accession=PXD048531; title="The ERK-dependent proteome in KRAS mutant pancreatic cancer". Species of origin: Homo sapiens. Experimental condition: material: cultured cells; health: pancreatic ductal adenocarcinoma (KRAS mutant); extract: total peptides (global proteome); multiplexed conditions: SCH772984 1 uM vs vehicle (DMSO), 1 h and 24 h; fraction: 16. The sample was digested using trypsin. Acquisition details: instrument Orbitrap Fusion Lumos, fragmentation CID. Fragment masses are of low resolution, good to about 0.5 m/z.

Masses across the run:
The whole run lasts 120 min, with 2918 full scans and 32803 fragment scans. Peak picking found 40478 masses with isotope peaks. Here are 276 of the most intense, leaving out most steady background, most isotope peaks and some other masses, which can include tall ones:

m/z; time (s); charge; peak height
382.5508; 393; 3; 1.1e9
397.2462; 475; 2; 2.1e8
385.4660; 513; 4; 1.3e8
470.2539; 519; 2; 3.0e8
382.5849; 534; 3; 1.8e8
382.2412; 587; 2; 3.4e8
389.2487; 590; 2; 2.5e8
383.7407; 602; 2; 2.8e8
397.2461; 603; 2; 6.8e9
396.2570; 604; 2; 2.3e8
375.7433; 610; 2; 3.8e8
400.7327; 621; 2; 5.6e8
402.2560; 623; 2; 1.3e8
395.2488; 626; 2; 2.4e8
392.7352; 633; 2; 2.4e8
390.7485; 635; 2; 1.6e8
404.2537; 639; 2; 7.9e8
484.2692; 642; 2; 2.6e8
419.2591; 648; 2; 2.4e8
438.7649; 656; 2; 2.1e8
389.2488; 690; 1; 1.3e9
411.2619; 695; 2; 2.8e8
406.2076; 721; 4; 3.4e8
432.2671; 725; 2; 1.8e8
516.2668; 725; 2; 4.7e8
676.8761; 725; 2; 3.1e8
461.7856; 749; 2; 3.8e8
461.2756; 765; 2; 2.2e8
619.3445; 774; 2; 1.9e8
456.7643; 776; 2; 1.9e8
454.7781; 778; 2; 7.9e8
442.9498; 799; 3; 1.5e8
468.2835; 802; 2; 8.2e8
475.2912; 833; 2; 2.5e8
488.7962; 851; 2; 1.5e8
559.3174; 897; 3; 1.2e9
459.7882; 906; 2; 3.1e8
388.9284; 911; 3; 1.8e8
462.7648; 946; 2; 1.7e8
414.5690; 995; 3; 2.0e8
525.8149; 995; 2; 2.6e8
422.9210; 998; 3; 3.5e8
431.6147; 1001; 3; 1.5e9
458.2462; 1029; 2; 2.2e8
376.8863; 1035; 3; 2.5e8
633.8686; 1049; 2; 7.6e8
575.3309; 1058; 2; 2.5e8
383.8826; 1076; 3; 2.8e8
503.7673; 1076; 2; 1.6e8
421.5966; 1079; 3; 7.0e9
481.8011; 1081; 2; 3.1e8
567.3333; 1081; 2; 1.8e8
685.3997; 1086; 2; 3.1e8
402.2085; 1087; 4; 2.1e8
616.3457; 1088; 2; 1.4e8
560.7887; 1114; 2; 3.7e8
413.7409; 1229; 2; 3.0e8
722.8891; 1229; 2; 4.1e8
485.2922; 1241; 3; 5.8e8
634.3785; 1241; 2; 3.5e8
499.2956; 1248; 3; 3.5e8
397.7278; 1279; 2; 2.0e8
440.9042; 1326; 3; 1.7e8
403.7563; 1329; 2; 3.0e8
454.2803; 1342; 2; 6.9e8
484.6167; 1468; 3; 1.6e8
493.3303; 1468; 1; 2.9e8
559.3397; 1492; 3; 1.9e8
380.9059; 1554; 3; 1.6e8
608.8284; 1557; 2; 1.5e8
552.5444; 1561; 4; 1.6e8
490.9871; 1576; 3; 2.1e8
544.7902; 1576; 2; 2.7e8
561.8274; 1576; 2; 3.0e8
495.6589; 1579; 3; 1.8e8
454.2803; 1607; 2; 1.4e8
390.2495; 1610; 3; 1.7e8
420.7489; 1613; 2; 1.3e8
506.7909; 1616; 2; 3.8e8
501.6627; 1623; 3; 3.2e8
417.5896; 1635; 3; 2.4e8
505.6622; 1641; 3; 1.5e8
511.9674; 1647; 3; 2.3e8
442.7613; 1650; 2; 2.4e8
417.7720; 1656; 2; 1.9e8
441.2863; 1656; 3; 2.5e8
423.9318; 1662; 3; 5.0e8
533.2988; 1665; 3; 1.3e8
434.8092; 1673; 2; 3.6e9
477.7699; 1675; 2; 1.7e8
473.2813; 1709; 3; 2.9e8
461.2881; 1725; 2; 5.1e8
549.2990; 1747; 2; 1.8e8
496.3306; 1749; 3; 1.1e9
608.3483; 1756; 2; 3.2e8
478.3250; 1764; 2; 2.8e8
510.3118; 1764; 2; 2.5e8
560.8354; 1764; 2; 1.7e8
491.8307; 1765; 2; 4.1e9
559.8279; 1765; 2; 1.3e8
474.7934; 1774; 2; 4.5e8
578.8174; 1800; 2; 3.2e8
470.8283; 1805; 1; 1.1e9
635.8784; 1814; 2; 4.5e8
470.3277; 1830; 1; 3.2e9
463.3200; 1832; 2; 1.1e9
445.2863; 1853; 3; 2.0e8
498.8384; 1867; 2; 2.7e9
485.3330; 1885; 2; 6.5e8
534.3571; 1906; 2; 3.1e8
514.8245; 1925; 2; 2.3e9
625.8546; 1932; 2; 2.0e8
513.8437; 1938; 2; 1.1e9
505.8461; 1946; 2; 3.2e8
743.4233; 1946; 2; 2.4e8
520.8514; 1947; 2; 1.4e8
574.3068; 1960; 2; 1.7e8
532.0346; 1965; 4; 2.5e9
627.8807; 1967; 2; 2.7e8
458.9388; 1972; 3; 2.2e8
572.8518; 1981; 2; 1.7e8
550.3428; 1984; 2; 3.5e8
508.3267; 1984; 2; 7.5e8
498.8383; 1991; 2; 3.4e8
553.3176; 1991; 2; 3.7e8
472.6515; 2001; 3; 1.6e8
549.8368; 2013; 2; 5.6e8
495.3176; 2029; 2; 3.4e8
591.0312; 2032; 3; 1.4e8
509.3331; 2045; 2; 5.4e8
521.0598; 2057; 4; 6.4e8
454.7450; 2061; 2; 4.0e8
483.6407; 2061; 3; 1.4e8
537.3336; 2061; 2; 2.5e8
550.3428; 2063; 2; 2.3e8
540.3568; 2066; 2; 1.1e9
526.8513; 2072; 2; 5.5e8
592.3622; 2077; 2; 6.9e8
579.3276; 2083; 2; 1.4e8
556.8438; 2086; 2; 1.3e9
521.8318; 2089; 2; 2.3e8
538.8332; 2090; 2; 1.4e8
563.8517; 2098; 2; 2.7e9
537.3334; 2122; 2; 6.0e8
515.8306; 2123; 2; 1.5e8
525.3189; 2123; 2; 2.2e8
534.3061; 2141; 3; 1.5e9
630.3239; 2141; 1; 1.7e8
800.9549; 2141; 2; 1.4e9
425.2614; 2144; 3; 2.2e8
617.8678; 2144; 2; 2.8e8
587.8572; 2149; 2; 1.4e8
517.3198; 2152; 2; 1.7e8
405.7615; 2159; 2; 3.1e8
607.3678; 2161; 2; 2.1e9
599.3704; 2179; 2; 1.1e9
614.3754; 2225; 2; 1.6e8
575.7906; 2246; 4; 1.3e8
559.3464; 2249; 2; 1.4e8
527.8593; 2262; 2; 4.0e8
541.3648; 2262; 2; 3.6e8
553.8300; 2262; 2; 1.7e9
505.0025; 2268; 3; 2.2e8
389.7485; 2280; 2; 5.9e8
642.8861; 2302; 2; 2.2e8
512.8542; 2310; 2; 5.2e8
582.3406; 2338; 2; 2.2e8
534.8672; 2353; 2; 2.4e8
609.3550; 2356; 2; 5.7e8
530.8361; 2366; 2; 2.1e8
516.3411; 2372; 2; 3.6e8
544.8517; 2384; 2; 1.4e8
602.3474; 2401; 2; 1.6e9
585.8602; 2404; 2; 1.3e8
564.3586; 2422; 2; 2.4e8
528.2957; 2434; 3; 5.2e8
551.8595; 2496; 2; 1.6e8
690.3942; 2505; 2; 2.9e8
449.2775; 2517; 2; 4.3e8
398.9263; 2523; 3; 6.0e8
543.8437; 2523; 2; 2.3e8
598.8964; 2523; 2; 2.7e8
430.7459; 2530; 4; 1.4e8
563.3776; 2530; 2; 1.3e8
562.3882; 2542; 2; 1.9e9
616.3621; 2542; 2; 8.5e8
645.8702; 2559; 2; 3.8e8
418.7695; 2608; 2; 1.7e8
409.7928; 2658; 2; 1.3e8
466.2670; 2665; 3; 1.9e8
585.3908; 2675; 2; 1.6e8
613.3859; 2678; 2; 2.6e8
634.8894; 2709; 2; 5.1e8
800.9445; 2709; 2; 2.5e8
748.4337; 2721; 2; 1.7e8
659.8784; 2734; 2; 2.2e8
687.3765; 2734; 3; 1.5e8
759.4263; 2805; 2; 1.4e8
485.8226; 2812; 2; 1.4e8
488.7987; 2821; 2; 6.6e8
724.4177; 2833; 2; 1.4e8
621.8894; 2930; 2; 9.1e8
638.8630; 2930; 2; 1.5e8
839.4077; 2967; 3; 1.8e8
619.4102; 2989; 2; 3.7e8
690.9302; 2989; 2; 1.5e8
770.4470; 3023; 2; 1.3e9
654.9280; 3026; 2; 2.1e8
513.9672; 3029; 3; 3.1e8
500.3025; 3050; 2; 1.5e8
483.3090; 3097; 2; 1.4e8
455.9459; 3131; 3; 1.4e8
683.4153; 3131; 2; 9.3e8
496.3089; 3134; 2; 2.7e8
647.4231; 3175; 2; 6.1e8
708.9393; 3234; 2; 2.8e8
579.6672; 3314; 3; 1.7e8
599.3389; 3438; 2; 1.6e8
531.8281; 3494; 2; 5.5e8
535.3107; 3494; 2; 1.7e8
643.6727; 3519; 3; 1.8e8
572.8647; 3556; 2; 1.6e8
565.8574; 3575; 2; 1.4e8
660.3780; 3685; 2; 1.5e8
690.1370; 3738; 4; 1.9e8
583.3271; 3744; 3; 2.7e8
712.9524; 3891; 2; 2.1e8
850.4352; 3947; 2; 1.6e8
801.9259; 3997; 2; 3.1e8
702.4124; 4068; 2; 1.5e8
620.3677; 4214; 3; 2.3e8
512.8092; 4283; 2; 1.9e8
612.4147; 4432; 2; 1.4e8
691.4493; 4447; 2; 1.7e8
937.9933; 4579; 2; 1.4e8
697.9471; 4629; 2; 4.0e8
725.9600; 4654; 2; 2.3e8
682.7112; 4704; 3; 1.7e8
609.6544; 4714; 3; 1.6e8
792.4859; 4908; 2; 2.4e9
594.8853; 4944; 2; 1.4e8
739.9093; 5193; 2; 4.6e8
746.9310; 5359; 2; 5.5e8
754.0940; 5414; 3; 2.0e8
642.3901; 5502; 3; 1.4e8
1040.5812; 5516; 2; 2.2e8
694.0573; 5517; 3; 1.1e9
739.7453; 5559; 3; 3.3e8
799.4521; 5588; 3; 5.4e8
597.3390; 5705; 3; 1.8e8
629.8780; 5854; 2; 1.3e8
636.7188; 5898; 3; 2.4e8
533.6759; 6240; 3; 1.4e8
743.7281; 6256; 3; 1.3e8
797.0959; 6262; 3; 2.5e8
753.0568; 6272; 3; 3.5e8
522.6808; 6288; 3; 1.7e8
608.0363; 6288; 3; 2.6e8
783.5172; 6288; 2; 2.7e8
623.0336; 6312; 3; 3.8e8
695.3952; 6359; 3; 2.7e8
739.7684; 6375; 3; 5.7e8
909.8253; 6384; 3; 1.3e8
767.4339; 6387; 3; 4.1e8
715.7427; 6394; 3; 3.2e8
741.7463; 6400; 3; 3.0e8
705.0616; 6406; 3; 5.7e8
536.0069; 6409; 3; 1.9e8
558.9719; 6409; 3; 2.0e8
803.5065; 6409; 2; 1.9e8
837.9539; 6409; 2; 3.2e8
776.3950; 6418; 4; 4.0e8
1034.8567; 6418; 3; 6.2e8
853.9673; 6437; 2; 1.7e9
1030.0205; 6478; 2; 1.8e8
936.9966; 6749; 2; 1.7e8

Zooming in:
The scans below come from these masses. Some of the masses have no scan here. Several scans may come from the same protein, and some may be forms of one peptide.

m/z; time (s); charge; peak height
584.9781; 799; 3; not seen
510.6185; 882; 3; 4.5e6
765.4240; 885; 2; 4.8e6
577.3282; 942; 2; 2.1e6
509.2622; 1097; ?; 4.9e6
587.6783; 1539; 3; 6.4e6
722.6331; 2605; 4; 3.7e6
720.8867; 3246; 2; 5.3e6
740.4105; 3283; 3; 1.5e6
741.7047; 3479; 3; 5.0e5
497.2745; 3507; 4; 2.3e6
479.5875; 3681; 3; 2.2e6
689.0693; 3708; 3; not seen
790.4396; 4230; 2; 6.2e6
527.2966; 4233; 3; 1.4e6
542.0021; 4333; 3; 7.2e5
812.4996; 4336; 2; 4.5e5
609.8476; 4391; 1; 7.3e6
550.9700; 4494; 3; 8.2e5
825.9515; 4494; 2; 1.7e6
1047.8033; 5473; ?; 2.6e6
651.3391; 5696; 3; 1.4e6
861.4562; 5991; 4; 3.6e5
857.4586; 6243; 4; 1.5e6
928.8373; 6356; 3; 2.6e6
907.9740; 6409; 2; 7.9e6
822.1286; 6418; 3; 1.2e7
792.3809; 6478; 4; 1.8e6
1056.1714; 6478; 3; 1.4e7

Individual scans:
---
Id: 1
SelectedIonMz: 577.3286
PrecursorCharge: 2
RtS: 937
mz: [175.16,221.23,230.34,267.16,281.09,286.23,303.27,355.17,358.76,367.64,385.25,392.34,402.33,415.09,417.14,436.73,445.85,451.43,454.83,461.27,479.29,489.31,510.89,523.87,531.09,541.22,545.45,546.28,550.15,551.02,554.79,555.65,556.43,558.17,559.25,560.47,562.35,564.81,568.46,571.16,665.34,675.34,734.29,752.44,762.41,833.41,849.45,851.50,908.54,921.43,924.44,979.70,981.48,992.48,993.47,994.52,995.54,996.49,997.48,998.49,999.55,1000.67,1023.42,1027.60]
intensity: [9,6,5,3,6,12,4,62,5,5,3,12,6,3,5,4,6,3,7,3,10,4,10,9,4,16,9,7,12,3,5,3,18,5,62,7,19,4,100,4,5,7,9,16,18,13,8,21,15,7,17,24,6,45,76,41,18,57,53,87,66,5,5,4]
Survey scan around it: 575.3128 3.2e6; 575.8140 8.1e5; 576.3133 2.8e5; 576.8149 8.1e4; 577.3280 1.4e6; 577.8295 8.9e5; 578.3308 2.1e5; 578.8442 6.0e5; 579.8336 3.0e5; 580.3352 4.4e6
Interpretation: [+304.2071]-SSVSSVGAR (confidence 0.99)
Peak annotations:
568.46 → precursor-H2O²⁺
979.70 → b8
851.50 → b6
762.41 → y8
752.44 → b5
908.54 → b7
833.41 → b6-H2O
286.23 → y3-NH3
392.34 → b1
479.29 → b2
175.16 → y1
675.34 → y7
402.33 → y4
665.34 → b4
303.27 → y3
489.31 → y5
461.27 → b2-H2O
451.43 → a2
385.25 → y4-NH3

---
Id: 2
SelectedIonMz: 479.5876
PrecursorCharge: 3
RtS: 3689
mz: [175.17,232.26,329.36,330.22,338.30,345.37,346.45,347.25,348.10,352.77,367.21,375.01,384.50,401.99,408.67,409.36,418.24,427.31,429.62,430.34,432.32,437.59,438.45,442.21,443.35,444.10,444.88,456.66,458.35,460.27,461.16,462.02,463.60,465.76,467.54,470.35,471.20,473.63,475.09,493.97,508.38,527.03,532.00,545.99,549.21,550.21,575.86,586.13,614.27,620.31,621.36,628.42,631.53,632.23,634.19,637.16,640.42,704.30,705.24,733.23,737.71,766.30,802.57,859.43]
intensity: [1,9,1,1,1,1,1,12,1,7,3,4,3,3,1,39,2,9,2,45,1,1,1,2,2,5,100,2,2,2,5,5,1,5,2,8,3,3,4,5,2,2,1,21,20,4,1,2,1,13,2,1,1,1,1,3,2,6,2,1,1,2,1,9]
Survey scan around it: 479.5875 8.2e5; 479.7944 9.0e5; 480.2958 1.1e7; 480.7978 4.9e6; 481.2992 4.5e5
Interpretation: [+304.2071]-DAAAALAAMN[+0.9840]GR (confidence 0.90)
Peak annotations:
444.88 → b7²⁺
409.36 → b6²⁺
545.99 → b9²⁺
549.21 → y5
620.31 → y6
347.25 → y3
232.26 → y2
704.30 → b5
461.16 → y4-NH3
550.21 → y5 iso1
367.21 → y7²⁺
460.27 → y4-H2O
705.24 → b5 iso1
621.36 → y6 iso1

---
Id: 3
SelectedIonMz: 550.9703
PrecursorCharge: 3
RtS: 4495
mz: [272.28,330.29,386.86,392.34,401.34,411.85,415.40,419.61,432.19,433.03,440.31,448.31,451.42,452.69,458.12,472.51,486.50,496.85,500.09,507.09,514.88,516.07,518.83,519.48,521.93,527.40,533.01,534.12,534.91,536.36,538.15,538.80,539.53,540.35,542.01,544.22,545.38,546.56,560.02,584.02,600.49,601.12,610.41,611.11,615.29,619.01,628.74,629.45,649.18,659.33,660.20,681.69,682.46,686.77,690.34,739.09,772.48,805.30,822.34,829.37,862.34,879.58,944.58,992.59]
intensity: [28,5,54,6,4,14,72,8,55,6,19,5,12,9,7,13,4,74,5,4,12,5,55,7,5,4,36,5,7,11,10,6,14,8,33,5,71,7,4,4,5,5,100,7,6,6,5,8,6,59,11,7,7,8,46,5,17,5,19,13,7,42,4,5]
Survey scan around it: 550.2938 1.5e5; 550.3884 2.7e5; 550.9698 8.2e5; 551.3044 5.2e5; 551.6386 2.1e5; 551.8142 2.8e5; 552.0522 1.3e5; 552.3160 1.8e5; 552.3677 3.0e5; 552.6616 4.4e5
Interpretation: [+304.2071]-SPGILGYNIC[+57.0215]PR (confidence 0.99)
Peak annotations:
610.41 → b9²⁺
496.85 → y8²⁺ or b7²⁺
415.40 → b6²⁺
659.33 → y5
432.19 → y3
690.34 → b10²⁺
879.58 → y7
272.28 → y2
822.34 → y6
440.31 → y7²⁺
772.48 → b5
411.85 → y6²⁺
829.37 → b6
660.20 → y5 iso1
433.03 → y3 iso1
392.34 → b1
739.09 → b11²⁺

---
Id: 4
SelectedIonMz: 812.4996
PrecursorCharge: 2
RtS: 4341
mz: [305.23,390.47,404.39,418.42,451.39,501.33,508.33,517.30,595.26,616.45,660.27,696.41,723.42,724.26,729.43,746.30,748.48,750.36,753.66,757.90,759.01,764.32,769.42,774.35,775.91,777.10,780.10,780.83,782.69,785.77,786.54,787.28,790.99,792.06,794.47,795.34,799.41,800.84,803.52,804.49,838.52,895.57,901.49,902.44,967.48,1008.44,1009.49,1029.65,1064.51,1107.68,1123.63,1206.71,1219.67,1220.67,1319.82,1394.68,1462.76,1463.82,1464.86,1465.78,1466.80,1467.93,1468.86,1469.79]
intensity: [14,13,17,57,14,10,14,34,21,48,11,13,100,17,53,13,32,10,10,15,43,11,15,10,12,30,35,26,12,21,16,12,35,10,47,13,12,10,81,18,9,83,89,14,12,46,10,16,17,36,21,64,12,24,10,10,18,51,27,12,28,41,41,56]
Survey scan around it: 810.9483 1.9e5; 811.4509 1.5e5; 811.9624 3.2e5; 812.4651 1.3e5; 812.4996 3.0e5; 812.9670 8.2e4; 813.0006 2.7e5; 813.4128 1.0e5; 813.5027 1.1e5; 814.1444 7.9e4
Interpretation: [+304.2071]-IVVLGDGASGK[+304.2071] (confidence 0.99)
Peak annotations:
723.42 → y5
901.49 → b6
895.57 → y7
803.52 → precursor-H2O²⁺
1206.71 → y10
418.42 → b1
729.43 → b4
616.45 → b3
1008.44 → y8
1107.68 → y9
517.30 → b2
595.26 → y3
724.26 → y5 iso1
1029.65 → b8
508.33 → y2
902.44 → b6 iso1
451.39 → y1
390.47 → a1
1009.49 → y8 iso1
838.52 → y6

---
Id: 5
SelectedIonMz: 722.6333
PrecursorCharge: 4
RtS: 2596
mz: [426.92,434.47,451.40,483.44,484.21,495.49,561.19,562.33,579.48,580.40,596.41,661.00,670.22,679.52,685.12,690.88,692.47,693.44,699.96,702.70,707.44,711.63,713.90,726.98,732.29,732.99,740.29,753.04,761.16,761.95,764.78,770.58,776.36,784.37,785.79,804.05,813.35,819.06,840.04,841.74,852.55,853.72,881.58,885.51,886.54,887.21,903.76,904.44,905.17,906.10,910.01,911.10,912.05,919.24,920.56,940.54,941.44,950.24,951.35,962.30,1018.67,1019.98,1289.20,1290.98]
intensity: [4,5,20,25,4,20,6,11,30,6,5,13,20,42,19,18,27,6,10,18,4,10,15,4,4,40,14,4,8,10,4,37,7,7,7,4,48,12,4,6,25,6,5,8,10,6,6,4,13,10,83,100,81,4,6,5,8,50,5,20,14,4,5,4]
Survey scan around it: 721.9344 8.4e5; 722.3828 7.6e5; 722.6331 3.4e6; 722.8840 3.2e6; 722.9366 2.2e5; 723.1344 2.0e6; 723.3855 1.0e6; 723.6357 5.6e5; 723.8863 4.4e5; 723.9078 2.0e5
Interpretation: [+304.2071]-EVK[+304.2071]PEETTC[+57.0215]SEHC[+57.0215]LQK[+304.2071] (confidence 0.99)
Peak annotations:
950.24 → b11²⁺
813.35 → b15³⁺
679.52 → b12³⁺
732.99 → b13³⁺
770.58 → b14³⁺
579.48 → y2
692.47 → y3
483.44 → b3²⁺
852.55 → y4
451.40 → y1
495.49 → y5²⁺
962.30 → y13²⁺
1018.67 → b12²⁺
661.00 → b6²⁺
819.06 → y15³⁺
562.33 → y2-NH3
711.63 → b7²⁺
761.95 → b8²⁺
885.51 → b10²⁺
784.37 → y10²⁺
853.72 → y4 iso1
580.40 → y2 iso1
693.44 → y3 iso1
596.41 → b5²⁺
426.92 → y4²⁺

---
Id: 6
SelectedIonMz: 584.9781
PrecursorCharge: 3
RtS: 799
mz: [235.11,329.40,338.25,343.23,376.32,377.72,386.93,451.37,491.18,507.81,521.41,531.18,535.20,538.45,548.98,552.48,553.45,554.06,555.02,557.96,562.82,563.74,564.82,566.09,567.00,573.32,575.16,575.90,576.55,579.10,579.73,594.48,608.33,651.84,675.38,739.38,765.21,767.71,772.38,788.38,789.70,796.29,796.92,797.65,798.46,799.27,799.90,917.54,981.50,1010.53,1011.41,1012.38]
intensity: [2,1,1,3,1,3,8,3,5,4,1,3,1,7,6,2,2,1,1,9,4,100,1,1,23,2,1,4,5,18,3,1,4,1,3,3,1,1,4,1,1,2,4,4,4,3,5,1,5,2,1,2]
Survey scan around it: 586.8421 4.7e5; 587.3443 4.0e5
Interpretation: [+304.2071]-ASM[+15.9949]ENQPHSK[+304.2071] (confidence 0.99)
Peak annotations:
563.74 → y7-H2O²⁺ or y7-NH3²⁺
579.10 → precursor-H2O³⁺
386.93 → y4²⁺
538.45 → y2
981.50 → b6
491.18 → b6²⁺
608.33 → b8²⁺
772.38 → y4
507.81 → y6²⁺
451.37 → y1
739.38 → b4
675.38 → y3

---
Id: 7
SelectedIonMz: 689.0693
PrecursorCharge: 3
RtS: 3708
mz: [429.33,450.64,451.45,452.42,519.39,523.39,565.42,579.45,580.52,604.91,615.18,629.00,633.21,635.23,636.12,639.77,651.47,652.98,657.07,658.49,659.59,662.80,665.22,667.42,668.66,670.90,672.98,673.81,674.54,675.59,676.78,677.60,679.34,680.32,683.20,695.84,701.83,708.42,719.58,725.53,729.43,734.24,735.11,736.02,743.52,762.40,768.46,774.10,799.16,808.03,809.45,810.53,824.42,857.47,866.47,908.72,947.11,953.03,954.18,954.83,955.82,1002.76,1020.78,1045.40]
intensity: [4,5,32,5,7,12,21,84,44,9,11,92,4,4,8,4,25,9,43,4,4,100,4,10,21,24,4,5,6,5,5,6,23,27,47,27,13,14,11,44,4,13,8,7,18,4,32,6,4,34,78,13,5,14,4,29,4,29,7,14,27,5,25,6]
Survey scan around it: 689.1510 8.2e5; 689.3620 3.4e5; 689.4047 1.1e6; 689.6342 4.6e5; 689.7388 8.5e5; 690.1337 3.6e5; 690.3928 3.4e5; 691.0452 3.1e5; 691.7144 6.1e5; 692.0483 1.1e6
Interpretation: [+304.2071]-LTPLQYHVTQEK[+304.2071] (confidence 0.99)
Peak annotations:
629.00 → b8²⁺
579.45 → b7²⁺
809.45 → y4
683.20 → precursor-H2O³⁺
725.53 → y9²⁺
808.03 → b11²⁺
451.45 → y1
908.72 → y5
1020.78 → b6
743.52 → b10²⁺
857.47 → b5
708.42 → y3
810.53 → y4 iso1
523.39 → y6²⁺
604.91 → y7²⁺
519.39 → b2
774.10 → y10²⁺
1002.76 → b6-H2O
452.42 → y1 iso1

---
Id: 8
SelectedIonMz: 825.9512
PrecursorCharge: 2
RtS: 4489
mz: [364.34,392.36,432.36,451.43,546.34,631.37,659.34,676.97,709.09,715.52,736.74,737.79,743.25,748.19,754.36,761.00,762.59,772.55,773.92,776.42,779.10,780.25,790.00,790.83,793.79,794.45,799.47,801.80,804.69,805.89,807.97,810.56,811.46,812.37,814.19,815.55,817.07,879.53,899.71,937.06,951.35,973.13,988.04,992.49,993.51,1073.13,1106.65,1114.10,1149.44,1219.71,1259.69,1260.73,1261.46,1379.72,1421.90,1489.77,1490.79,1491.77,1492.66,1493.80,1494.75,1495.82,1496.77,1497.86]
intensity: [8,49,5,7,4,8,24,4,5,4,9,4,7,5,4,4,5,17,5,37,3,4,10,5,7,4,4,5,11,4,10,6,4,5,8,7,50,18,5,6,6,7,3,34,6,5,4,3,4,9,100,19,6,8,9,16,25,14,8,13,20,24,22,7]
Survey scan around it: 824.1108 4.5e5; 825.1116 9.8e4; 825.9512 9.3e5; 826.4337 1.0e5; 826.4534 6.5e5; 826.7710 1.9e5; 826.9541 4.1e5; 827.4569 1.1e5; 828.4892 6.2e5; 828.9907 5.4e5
The same neutral mass as scan 3, at another charge and at about the same time. Recurring here: scan 3's b1, b5, y3 and y7.
Interpretation: [+304.2071]-SPGILGYNIC[+57.0215]PR (confidence 0.99)
Peak annotations:
1259.69 → y11
817.07 → precursor-H2O²⁺
392.36 → b1
992.49 → y8
659.34 → y5 or b4
1260.73 → y11 iso1
879.53 → y7
772.55 → b5
1219.71 → b9
631.37 → a4
364.34 → a1
1379.72 → b10
993.51 → y8 iso1
432.36 → y3
1106.65 → b8
546.34 → b3
754.36 → b5-H2O

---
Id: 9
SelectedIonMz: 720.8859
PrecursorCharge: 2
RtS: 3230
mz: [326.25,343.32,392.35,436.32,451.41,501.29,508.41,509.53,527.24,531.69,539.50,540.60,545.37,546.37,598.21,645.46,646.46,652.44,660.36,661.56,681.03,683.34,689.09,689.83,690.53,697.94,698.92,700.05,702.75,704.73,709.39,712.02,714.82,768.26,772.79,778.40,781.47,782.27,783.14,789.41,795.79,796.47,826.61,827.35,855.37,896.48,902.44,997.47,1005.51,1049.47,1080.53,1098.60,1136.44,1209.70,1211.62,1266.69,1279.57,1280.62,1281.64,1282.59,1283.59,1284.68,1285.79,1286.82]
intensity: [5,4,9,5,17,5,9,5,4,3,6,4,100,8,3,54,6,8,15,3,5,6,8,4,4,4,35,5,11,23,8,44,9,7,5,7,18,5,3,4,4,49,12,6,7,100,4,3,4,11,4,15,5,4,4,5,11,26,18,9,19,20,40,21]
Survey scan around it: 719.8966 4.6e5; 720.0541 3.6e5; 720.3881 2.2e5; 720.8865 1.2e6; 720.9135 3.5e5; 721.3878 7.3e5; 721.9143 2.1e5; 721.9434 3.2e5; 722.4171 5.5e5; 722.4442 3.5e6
Interpretation: [+304.2071]-SFLEDTTPAR (confidence 0.99)
Peak annotations:
896.48 → b5
545.37 → y5
712.02 → precursor-H2O²⁺
781.47 → b4
660.36 → y6
1098.60 → b7
1049.47 → y9
392.35 → b1
652.44 → b3
546.37 → y5 iso1
782.27 → b4 iso1
1266.69 → b9
326.25 → y3-NH3
343.32 → y3
902.44 → y8
789.41 → y7
527.24 → y5-H2O
1080.53 → b7-H2O
997.47 → b6

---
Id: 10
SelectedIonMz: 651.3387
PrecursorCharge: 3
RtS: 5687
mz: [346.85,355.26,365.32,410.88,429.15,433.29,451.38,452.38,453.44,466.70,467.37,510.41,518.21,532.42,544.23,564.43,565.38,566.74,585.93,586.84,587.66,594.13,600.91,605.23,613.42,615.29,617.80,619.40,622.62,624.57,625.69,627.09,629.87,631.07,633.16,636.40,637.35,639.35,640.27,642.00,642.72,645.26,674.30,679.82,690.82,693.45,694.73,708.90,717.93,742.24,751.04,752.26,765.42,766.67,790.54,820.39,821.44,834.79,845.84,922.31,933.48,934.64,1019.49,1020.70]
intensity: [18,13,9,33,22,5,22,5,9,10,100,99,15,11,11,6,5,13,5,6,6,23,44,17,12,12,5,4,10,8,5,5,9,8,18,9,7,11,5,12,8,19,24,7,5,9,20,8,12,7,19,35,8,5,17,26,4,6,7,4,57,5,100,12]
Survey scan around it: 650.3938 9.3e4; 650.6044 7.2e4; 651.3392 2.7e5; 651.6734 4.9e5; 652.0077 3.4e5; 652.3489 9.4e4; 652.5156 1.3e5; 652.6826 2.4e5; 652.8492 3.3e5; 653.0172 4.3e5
Interpretation: [+304.2071]-QVC[+57.0215]QLPGLFSYAQH (confidence 0.99)
Peak annotations:
467.37 → b5²⁺
1019.49 → y9
510.41 → y9²⁺
933.48 → b5
600.91 → b8²⁺
752.26 → y6
410.88 → b4²⁺
820.39 → b4
674.30 → b3-H2O or b9²⁺
645.26 → precursor-H2O³⁺
605.23 → y5
790.54 → b11-H2O²⁺
518.21 → y4
355.26 → y3
566.74 → y10²⁺
717.93 → b10²⁺
532.42 → b2
544.23 → b7²⁺
708.90 → b10-H2O²⁺
934.64 → b5 iso1
922.31 → y8
821.44 → b4 iso1

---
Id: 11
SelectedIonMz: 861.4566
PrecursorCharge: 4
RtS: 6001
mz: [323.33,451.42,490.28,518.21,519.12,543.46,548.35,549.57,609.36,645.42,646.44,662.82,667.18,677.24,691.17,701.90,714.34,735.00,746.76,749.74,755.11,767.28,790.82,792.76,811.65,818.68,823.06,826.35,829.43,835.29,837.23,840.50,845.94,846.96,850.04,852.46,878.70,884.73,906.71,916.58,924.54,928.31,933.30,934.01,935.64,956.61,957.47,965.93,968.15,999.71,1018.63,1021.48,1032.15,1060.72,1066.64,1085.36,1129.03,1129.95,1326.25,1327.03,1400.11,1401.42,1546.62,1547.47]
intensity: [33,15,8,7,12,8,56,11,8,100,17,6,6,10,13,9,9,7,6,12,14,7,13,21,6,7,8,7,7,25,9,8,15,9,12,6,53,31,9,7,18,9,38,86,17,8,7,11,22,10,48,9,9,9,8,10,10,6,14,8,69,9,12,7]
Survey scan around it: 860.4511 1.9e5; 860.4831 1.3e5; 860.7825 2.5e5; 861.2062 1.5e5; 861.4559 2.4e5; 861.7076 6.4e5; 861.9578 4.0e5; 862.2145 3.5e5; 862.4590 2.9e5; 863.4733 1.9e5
Interpretation: [+304.2071]-LM[+15.9949]QQNPAGELEGFQAQGHPPSLFPPK[+304.2071] (confidence 0.99)
Peak annotations:
645.42 → y3
1400.11 → b23²⁺
548.35 → y2
323.33 → y3²⁺
968.15 → b15²⁺
792.76 → y4
935.64 → b5
646.44 → y3 iso1
451.42 → y1
755.11 → y11²⁺
1326.25 → b22²⁺
790.82 → y12²⁺
691.17 → y10²⁺
1129.03 → b18²⁺
837.23 → y21³⁺
1060.72 → b17²⁺
1021.48 → y16²⁺
1032.15 → b16²⁺
928.31 → y14²⁺
956.61 → y15²⁺
662.82 → y9²⁺

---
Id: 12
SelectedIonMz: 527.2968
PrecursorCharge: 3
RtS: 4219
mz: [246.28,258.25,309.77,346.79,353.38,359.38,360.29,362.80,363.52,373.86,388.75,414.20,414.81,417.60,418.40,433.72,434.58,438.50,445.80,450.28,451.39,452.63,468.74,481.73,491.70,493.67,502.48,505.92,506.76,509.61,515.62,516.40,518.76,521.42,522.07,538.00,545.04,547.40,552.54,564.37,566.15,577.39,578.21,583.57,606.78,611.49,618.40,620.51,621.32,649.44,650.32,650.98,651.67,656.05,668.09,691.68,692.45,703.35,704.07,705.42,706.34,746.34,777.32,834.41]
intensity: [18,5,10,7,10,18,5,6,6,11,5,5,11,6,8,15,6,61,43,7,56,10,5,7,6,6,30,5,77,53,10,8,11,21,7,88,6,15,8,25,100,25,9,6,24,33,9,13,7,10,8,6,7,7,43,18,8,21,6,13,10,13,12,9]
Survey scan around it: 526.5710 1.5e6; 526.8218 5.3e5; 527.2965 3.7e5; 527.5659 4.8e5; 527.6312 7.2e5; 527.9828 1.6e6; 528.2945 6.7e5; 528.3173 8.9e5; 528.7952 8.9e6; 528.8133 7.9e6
Interpretation: [+304.2071]-LEAQEQAFLAR (confidence 0.90)
Peak annotations:
538.00 → b7²⁺
438.50 → b5²⁺
668.09 → b9²⁺
611.49 → b8²⁺
502.48 → b6²⁺
577.39 → y5
521.42 → precursor-H2O³⁺
703.35 → b10²⁺
246.28 → y2
359.38 → y3
547.40 → b2
746.34 → b4
705.42 → y6
353.38 → y6²⁺
578.21 → y5 iso1
618.40 → b3
834.41 → y7
418.40 → b1
481.73 → y8²⁺
360.29 → y3 iso1

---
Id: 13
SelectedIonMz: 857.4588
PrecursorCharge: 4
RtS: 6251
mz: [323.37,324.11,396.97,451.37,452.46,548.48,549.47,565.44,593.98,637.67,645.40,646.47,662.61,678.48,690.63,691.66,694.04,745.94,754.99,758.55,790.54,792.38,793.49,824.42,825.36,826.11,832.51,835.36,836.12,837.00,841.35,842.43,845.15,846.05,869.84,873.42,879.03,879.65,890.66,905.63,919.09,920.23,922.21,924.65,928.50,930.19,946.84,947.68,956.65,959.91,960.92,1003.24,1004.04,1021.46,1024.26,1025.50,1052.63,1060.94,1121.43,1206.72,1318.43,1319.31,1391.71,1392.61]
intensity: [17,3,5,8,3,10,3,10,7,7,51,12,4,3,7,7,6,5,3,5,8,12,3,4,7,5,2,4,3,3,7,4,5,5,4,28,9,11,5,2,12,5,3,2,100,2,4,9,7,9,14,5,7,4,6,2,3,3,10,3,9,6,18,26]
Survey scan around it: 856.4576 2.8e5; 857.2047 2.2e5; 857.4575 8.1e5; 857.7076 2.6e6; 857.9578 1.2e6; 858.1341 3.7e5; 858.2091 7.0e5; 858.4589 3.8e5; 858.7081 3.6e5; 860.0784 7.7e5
Relative to scan 11, the neutral mass is about 15.99 Da lighter. Shared peaks include that scan's y2, y3, y3²⁺, y4, y11²⁺, y12²⁺, y14²⁺ and y15²⁺. Moved by the same mass, divided by the ion's charge: that scan's b15²⁺ to 959.91, b17²⁺ to 1052.63, b18²⁺ to 1121.43, b22²⁺ to 1318.43, b23²⁺ to 1391.71.
Interpretation: [+304.2071]-LMQQNPAGELEGFQAQGHPPSLFPPK[+304.2071] (confidence 0.99)
Peak annotations:
928.50 → y14²⁺
645.40 → y3
1391.71 → b23²⁺
323.37 → y3²⁺
646.47 → y3 iso1
919.09 → y14-H2O²⁺
792.38 → y4
548.48 → y2
1121.43 → b18²⁺
1318.43 → b22²⁺
959.91 → b15²⁺
947.68 → y15-H2O²⁺
451.37 → y1
790.54 → y12²⁺
956.65 → y15²⁺
593.98 → y8²⁺
452.46 → y1 iso1
754.99 → y11²⁺
1052.63 → b17²⁺
793.49 → y4 iso1
905.63 → y5
924.65 → b14²⁺

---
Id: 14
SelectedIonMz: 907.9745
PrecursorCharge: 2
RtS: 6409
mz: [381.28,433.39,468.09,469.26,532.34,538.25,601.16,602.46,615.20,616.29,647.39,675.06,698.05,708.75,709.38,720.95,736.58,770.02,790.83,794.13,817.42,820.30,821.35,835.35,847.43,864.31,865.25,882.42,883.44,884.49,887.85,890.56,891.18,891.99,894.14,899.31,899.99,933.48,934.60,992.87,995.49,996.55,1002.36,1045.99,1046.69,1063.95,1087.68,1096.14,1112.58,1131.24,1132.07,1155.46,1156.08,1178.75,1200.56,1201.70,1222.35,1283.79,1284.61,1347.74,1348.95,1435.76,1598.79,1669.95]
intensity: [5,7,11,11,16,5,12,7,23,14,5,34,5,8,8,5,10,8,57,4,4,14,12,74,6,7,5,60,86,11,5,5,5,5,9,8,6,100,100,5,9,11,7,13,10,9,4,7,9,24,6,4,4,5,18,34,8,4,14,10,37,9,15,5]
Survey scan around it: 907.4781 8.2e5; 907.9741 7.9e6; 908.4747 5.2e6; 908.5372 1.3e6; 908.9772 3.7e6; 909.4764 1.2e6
Against scan 10, the neutral mass is about 137.06 Da lighter. The peaks in common include scan 10's b2, b4 and b5. Shifted by that mass: that scan's y4 to 381.28 (y3 here), y5 to 468.09 (y4 here), y6 to 615.20 (y5 here), y9 to 882.42 (y8 here).
Interpretation: [+304.2071]-QVC[+57.0215]QLPGLFSYAQ (confidence 0.99)
Peak annotations:
933.48 → b5
882.42 → y8
615.20 → y5
1200.56 → b8
532.34 → b2
820.30 → b4
468.09 → y4
1347.74 → b9
995.49 → y9
433.39 → b1
864.31 → y8-H2O
381.28 → y3
1087.68 → b7

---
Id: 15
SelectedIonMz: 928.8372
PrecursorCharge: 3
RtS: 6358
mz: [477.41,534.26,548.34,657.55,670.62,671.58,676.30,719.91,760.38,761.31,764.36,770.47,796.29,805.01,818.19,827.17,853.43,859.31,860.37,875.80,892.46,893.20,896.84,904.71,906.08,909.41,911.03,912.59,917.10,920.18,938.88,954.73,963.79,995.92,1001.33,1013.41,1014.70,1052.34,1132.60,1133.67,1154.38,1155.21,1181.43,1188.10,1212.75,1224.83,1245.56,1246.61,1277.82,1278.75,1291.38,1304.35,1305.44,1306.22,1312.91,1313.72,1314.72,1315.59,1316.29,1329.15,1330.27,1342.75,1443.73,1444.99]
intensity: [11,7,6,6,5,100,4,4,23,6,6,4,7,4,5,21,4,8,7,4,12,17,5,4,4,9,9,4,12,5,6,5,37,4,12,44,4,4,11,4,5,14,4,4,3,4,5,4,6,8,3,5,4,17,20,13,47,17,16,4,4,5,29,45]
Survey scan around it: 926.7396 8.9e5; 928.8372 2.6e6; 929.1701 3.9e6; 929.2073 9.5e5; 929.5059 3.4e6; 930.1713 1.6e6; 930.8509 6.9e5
Interpretation: [+304.2071]-GDTSMLK[+304.2071]PTLMAAVPEIMDR (confidence 0.99)
Peak annotations:
671.58 → b7²⁺
1013.41 → b14²⁺
963.79 → b13²⁺
1443.73 → y13
760.38 → y6
827.17 → b10²⁺
892.46 → b11²⁺
1001.33 → y9
477.41 → b2
1132.60 → y10
909.41 → b6
859.31 → y7
796.29 → b5
534.26 → y4
761.31 → y6 iso1
1245.56 → y11
719.91 → b8²⁺
1133.67 → y10 iso1
1246.61 → y11 iso1

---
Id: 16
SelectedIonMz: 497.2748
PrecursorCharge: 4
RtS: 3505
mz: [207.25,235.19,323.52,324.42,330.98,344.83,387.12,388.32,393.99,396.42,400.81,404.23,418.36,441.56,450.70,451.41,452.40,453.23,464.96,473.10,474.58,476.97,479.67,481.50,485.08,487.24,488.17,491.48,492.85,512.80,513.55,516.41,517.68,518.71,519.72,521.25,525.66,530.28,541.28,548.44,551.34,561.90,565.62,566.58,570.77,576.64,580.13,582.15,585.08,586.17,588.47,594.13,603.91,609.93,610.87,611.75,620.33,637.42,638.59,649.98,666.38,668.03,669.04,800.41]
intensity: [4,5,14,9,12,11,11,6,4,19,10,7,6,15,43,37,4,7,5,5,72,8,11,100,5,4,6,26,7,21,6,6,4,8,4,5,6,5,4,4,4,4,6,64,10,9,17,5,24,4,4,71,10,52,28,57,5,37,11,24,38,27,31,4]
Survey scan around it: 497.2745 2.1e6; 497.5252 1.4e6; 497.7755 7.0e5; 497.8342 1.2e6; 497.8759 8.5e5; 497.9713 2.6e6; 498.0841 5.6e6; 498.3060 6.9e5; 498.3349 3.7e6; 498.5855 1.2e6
Interpretation: [+304.2071]-M[+15.9949]VHFLTHYADK[+304.2071] (confidence 0.99)
Peak annotations:
474.58 → b9³⁺ or b5²⁺
594.13 → b7²⁺
566.58 → y2
450.70 → b8³⁺
666.38 → b8-H2O²⁺
637.42 → y3
451.41 → y1
585.08 → b7-H2O²⁺
649.98 → y8²⁺
396.42 → b7³⁺
479.67 → y9³⁺
344.83 → b3²⁺
638.59 → y3 iso1
400.81 → y4²⁺
576.64 → y7²⁺
551.34 → b2
800.41 → y4
548.44 → y2-H2O

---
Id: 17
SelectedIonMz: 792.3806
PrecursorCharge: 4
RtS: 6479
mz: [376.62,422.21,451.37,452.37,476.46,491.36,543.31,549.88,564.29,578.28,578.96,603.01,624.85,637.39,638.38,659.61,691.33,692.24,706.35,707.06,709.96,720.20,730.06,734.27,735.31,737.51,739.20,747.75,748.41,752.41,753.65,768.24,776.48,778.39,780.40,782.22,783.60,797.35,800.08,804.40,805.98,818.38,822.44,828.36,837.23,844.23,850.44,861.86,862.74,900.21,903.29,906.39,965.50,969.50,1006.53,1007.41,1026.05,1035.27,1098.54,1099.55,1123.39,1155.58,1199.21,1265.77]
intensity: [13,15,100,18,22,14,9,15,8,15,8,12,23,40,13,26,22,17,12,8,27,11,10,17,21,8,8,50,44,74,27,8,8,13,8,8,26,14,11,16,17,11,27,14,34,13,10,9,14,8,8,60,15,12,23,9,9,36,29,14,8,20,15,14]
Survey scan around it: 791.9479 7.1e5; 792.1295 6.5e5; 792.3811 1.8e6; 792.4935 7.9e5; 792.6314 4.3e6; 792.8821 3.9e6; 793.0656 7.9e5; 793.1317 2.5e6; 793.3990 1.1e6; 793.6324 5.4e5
Interpretation: [+304.2071]-ADPFSFEGPEIVDC[+57.0215]DGC[+57.0215]TIDWK[+304.2071] (confidence 0.99)
Peak annotations:
451.37 → y1
752.41 → y3
747.75 → b11²⁺
637.39 → y2
1035.27 → y15²⁺
837.23 → y11²⁺
1098.54 → b7
822.44 → b5
1006.53 → y14²⁺
735.31 → b4
1155.58 → b8
452.37 → y1 iso1
804.40 → b5-H2O
1199.21 → b19-H2O²⁺
797.35 → b12²⁺
1265.77 → b20²⁺
491.36 → b2
638.38 → y2 iso1
969.50 → b6
730.06 → y9²⁺

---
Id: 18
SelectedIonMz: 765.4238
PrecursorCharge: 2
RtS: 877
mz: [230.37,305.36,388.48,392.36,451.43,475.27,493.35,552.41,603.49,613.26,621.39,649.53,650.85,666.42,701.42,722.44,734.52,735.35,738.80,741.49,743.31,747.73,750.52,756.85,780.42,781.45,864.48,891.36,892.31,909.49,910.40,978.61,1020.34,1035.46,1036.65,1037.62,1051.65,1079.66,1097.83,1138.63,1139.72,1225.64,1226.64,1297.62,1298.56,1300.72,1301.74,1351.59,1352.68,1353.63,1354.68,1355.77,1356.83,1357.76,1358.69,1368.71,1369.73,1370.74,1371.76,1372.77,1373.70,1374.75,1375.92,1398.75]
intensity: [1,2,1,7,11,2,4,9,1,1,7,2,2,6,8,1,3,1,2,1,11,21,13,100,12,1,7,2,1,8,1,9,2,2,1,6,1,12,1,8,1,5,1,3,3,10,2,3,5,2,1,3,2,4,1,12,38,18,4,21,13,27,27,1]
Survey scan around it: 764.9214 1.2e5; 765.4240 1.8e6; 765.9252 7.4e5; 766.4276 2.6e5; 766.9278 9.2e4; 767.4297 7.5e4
Interpretation: [+304.2071]-STQENNTK[+304.2071] (confidence 0.99)
Peak annotations:
756.85 → precursor-H2O²⁺
750.52 → b4
780.42 → y4
1079.66 → b7
451.43 → y1
978.61 → b6
552.41 → y2
909.49 → y5
1138.63 → y7
864.48 → b5
392.36 → b1
621.39 → b3
666.42 → y3
1037.62 → y6
493.35 → b2
649.53 → y3-NH3
910.40 → y5 iso1
1139.72 → y7 iso1
781.45 → y4 iso1

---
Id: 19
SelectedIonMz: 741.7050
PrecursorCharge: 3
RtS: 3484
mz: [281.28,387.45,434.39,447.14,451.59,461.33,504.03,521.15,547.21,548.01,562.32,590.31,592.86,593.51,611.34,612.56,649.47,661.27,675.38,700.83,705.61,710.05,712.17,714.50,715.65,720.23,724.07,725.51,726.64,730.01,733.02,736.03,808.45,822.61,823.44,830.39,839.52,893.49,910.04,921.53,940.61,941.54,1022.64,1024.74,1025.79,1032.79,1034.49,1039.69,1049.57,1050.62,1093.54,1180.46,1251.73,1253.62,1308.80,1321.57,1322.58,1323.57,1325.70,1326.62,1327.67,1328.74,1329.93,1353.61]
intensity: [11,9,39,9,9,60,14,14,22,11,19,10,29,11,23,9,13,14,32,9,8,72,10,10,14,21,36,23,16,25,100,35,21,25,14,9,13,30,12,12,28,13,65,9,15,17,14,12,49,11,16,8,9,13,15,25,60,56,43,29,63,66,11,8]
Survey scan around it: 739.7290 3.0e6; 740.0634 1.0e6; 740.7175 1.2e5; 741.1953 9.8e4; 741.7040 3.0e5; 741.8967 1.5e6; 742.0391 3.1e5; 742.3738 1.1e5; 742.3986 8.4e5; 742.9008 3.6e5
Interpretation: [+304.2071]-TDGASSSNC[+57.0215]VTDISHLVR (confidence 0.99)
Peak annotations:
724.07 → y6
592.86 → b9²⁺
940.61 → y8
611.34 → y5
521.15 → b2
941.54 → y8 iso1
839.52 → y7
700.83 → y12²⁺
1024.74 → b17²⁺

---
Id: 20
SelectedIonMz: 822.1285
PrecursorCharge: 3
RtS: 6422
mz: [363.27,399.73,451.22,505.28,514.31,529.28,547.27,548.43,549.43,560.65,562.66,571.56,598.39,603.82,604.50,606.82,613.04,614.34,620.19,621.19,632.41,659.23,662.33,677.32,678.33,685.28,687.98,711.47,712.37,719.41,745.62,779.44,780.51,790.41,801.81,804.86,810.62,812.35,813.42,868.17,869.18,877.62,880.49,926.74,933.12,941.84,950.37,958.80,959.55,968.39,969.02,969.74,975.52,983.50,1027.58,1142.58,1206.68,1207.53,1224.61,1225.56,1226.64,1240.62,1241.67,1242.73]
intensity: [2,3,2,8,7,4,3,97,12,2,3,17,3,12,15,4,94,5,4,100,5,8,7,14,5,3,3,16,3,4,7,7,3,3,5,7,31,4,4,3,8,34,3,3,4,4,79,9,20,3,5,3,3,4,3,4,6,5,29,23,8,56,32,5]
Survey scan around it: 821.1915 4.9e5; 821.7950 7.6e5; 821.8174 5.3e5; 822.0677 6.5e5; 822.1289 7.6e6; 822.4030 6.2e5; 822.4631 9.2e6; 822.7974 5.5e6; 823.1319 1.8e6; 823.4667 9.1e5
Interpretation: [+304.2071]-TLLFTFNVPGSGNTYPK[+304.2071] (confidence 0.99)
Peak annotations:
621.19 → b8²⁺
548.43 → y2
613.04 → y9²⁺
1240.62 → b8
877.62 → b14²⁺
1241.67 → b8 iso1
1224.61 → y9
1225.56 → y9 iso1
571.56 → b7²⁺
711.47 → y3
604.50 → a3 or y9-NH3²⁺
603.82 → y9-H2O²⁺
549.43 → y2 iso1
958.80 → b15²⁺
779.44 → b4
662.33 → y10²⁺
614.34 → b3-H2O
632.41 → b3
719.41 → y11²⁺
812.35 → y4
983.50 → y6
712.37 → y3 iso1
880.49 → b5
1027.58 → b6
780.51 → b4 iso1
451.22 → y1

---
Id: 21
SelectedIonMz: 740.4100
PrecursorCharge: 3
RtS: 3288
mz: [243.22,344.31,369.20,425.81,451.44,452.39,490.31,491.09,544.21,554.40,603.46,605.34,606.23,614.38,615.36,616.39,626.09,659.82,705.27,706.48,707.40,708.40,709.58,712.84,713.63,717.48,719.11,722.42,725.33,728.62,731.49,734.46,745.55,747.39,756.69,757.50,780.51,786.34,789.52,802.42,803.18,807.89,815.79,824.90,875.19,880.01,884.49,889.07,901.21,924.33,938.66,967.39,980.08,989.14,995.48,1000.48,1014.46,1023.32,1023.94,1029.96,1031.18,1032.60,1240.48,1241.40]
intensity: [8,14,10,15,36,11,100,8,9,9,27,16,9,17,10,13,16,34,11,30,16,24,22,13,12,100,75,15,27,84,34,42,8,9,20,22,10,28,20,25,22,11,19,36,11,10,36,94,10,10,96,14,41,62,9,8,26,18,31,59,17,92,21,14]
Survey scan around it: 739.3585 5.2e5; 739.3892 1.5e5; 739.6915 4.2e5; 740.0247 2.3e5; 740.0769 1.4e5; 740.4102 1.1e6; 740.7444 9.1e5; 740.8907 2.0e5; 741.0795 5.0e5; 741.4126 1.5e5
Interpretation: [+304.2071]-K[+304.2071]IEPELDGSAQVTSH (confidence 0.99)
Peak annotations:
490.31 → b3²⁺
717.48 → b7²⁺
938.66 → b12²⁺
889.07 → b11²⁺
1032.60 → b14²⁺
989.14 → b13²⁺
734.46 → precursor-H2O³⁺
980.08 → b13-H2O²⁺
824.90 → b10²⁺
451.44 → y9²⁺
659.82 → b6²⁺
786.34 → y8
603.46 → b5²⁺
1014.46 → y10
708.40 → b7-H2O²⁺
1240.48 → y12
789.52 → b9²⁺
425.81 → b2²⁺
1241.40 → y12 iso1
344.31 → y3
780.51 → b9-H2O²⁺
901.21 → y9
369.20 → b1²⁺
880.01 → b11-H2O²⁺
243.22 → y2

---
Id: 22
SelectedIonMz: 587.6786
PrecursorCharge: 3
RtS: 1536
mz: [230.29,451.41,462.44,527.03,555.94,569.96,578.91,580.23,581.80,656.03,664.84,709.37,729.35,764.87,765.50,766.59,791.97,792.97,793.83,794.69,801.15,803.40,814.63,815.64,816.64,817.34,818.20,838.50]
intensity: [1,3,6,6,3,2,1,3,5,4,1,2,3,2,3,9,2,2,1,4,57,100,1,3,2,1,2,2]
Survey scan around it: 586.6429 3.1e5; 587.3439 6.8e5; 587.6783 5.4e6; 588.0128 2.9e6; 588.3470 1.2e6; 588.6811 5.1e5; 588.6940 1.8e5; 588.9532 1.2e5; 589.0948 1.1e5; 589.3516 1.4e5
Interpretation: [+304.2071]-GK[+304.2071]EEEEK[+304.2071] (confidence 0.90)
Peak annotations:
766.59 → a2
527.03 → b4²⁺
462.44 → b3²⁺
581.80 → precursor-H2O³⁺
794.69 → b2
656.03 → b6²⁺
580.23 → y2
451.41 → y1
838.50 → y4

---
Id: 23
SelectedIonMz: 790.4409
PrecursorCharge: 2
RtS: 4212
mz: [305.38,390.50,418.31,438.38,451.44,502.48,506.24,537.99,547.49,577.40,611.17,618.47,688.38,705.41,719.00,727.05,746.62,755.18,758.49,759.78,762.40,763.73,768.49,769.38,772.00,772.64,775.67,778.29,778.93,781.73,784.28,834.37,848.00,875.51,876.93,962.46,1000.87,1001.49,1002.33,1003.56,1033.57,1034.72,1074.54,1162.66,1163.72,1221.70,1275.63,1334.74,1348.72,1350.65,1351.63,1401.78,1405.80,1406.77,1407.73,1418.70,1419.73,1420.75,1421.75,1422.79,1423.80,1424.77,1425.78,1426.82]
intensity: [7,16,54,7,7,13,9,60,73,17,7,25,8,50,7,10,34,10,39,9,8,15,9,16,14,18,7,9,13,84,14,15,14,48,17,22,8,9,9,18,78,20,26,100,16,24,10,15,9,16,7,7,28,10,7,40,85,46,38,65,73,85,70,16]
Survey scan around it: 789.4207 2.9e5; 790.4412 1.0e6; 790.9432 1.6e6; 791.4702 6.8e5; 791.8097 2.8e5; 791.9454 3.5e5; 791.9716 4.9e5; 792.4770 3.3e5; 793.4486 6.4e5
Same neutral mass as scan 12, in a different charge state and at about the same time. The peaks in common include scan 12's b1, b2, b3, b4, y5, y6 and y7.
Interpretation: [+304.2071]-LEAQEQAFLAR (confidence 0.99)
Peak annotations:
1162.66 → y10
781.73 → precursor-H2O²⁺
1033.57 → y9
547.49 → b2
418.31 → b1
705.41 → y6
875.51 → b5
746.62 → b4
1405.80 → b10
1074.54 → b7
618.47 → b3
1221.70 → b8
962.46 → y8
1034.72 → y9 iso1
1003.56 → b6
577.40 → y5
1163.72 → y10 iso1
834.37 → y7
1334.74 → b9
1406.77 → b10 iso1
506.24 → y4
688.38 → y6-NH3

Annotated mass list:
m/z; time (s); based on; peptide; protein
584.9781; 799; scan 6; [+304.2071]-ASM[+15.9949]ENQPHSK[+304.2071]; ACSL3
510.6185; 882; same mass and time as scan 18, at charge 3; [+304.2071]-STQENNTK[+304.2071]; TIAL1
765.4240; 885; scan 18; [+304.2071]-STQENNTK[+304.2071]; TIAL1
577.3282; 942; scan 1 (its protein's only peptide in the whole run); [+304.2071]-SSVSSVGAR; FRMD8P1 (or a close relative) (rests on one peptide)
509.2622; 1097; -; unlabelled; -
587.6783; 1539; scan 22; [+304.2071]-GK[+304.2071]EEEEK[+304.2071]; RABL6
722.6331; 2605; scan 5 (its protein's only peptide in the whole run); [+304.2071]-EVK[+304.2071]PEETTC[+57.0215]SEHC[+57.0215]LQK[+304.2071]; TIMM9 (rests on one peptide)
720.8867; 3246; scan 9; [+304.2071]-SFLEDTTPAR; RABL6
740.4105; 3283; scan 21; [+304.2071]-K[+304.2071]IEPELDGSAQVTSH; GPI
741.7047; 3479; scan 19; [+304.2071]-TDGASSSNC[+57.0215]VTDISHLVR; NASP
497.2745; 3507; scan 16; [+304.2071]-M[+15.9949]VHFLTHYADK[+304.2071]; CCDC47
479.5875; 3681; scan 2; [+304.2071]-DAAAALAAMN[+0.9840]GR; TIAL1
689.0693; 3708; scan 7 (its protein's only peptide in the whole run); [+304.2071]-LTPLQYHVTQEK[+304.2071]; MSRB3 (rests on one peptide)
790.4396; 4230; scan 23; [+304.2071]-LEAQEQAFLAR; GPATCH4
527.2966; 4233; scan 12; [+304.2071]-LEAQEQAFLAR; GPATCH4
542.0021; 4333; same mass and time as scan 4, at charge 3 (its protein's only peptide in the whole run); [+304.2071]-IVVLGDGASGK[+304.2071]; RAB28 (rests on one peptide)
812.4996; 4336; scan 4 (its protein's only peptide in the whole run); [+304.2071]-IVVLGDGASGK[+304.2071]; RAB28 (rests on one peptide)
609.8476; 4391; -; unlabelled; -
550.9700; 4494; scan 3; [+304.2071]-SPGILGYNIC[+57.0215]PR; SYNPO
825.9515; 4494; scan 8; [+304.2071]-SPGILGYNIC[+57.0215]PR; SYNPO
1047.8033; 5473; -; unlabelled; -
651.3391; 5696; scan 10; [+304.2071]-QVC[+57.0215]QLPGLFSYAQH; MTCH2
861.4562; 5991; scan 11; [+304.2071]-LM[+15.9949]QQNPAGELEGFQAQGHPPSLFPPK[+304.2071]; ATE1 (or a close relative)
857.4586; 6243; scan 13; [+304.2071]-LMQQNPAGELEGFQAQGHPPSLFPPK[+304.2071]; ATE1 (or a close relative)
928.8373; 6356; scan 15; [+304.2071]-GDTSMLK[+304.2071]PTLMAAVPEIMDR; ACSL3
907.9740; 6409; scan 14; [+304.2071]-QVC[+57.0215]QLPGLFSYAQ; MTCH2
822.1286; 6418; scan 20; [+304.2071]-TLLFTFNVPGSGNTYPK[+304.2071]; CCDC47
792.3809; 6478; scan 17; [+304.2071]-ADPFSFEGPEIVDC[+57.0215]DGC[+57.0215]TIDWK[+304.2071]; NAP1L4
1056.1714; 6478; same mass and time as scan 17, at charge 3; [+304.2071]-ADPFSFEGPEIVDC[+57.0215]DGC[+57.0215]TIDWK[+304.2071]; NAP1L4

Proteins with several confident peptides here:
- Scans 2 and 18: 2 peptides of Nucleolysin TIAR (TIAL1, Q01085). These scans cover residues 60-71 and 182-189 of its 375 residues.
- Scans 6 and 15: 2 peptides of Fatty acid CoA ligase Acsl3 (ACSL3, O95573). These scans cover residues 266-275 and 370-389 of its 720 residues.
- Scans 9 and 22: 2 peptides of Rab-like protein 6 (RABL6, Q3YEC7). These scans cover residues 402-411 and 661-667 of its 729 residues.
- Scans 10 and 14: 2 peptides of Mitochondrial carrier homolog 2 (MTCH2, Q9Y6C9). These scans cover residues 47-60 of its 303 residues.
- Scans 16 and 20: 2 peptides of PAT complex subunit CCDC47 (CCDC47, Q96A33). These scans cover residues 317-327 and 358-374 of its 483 residues.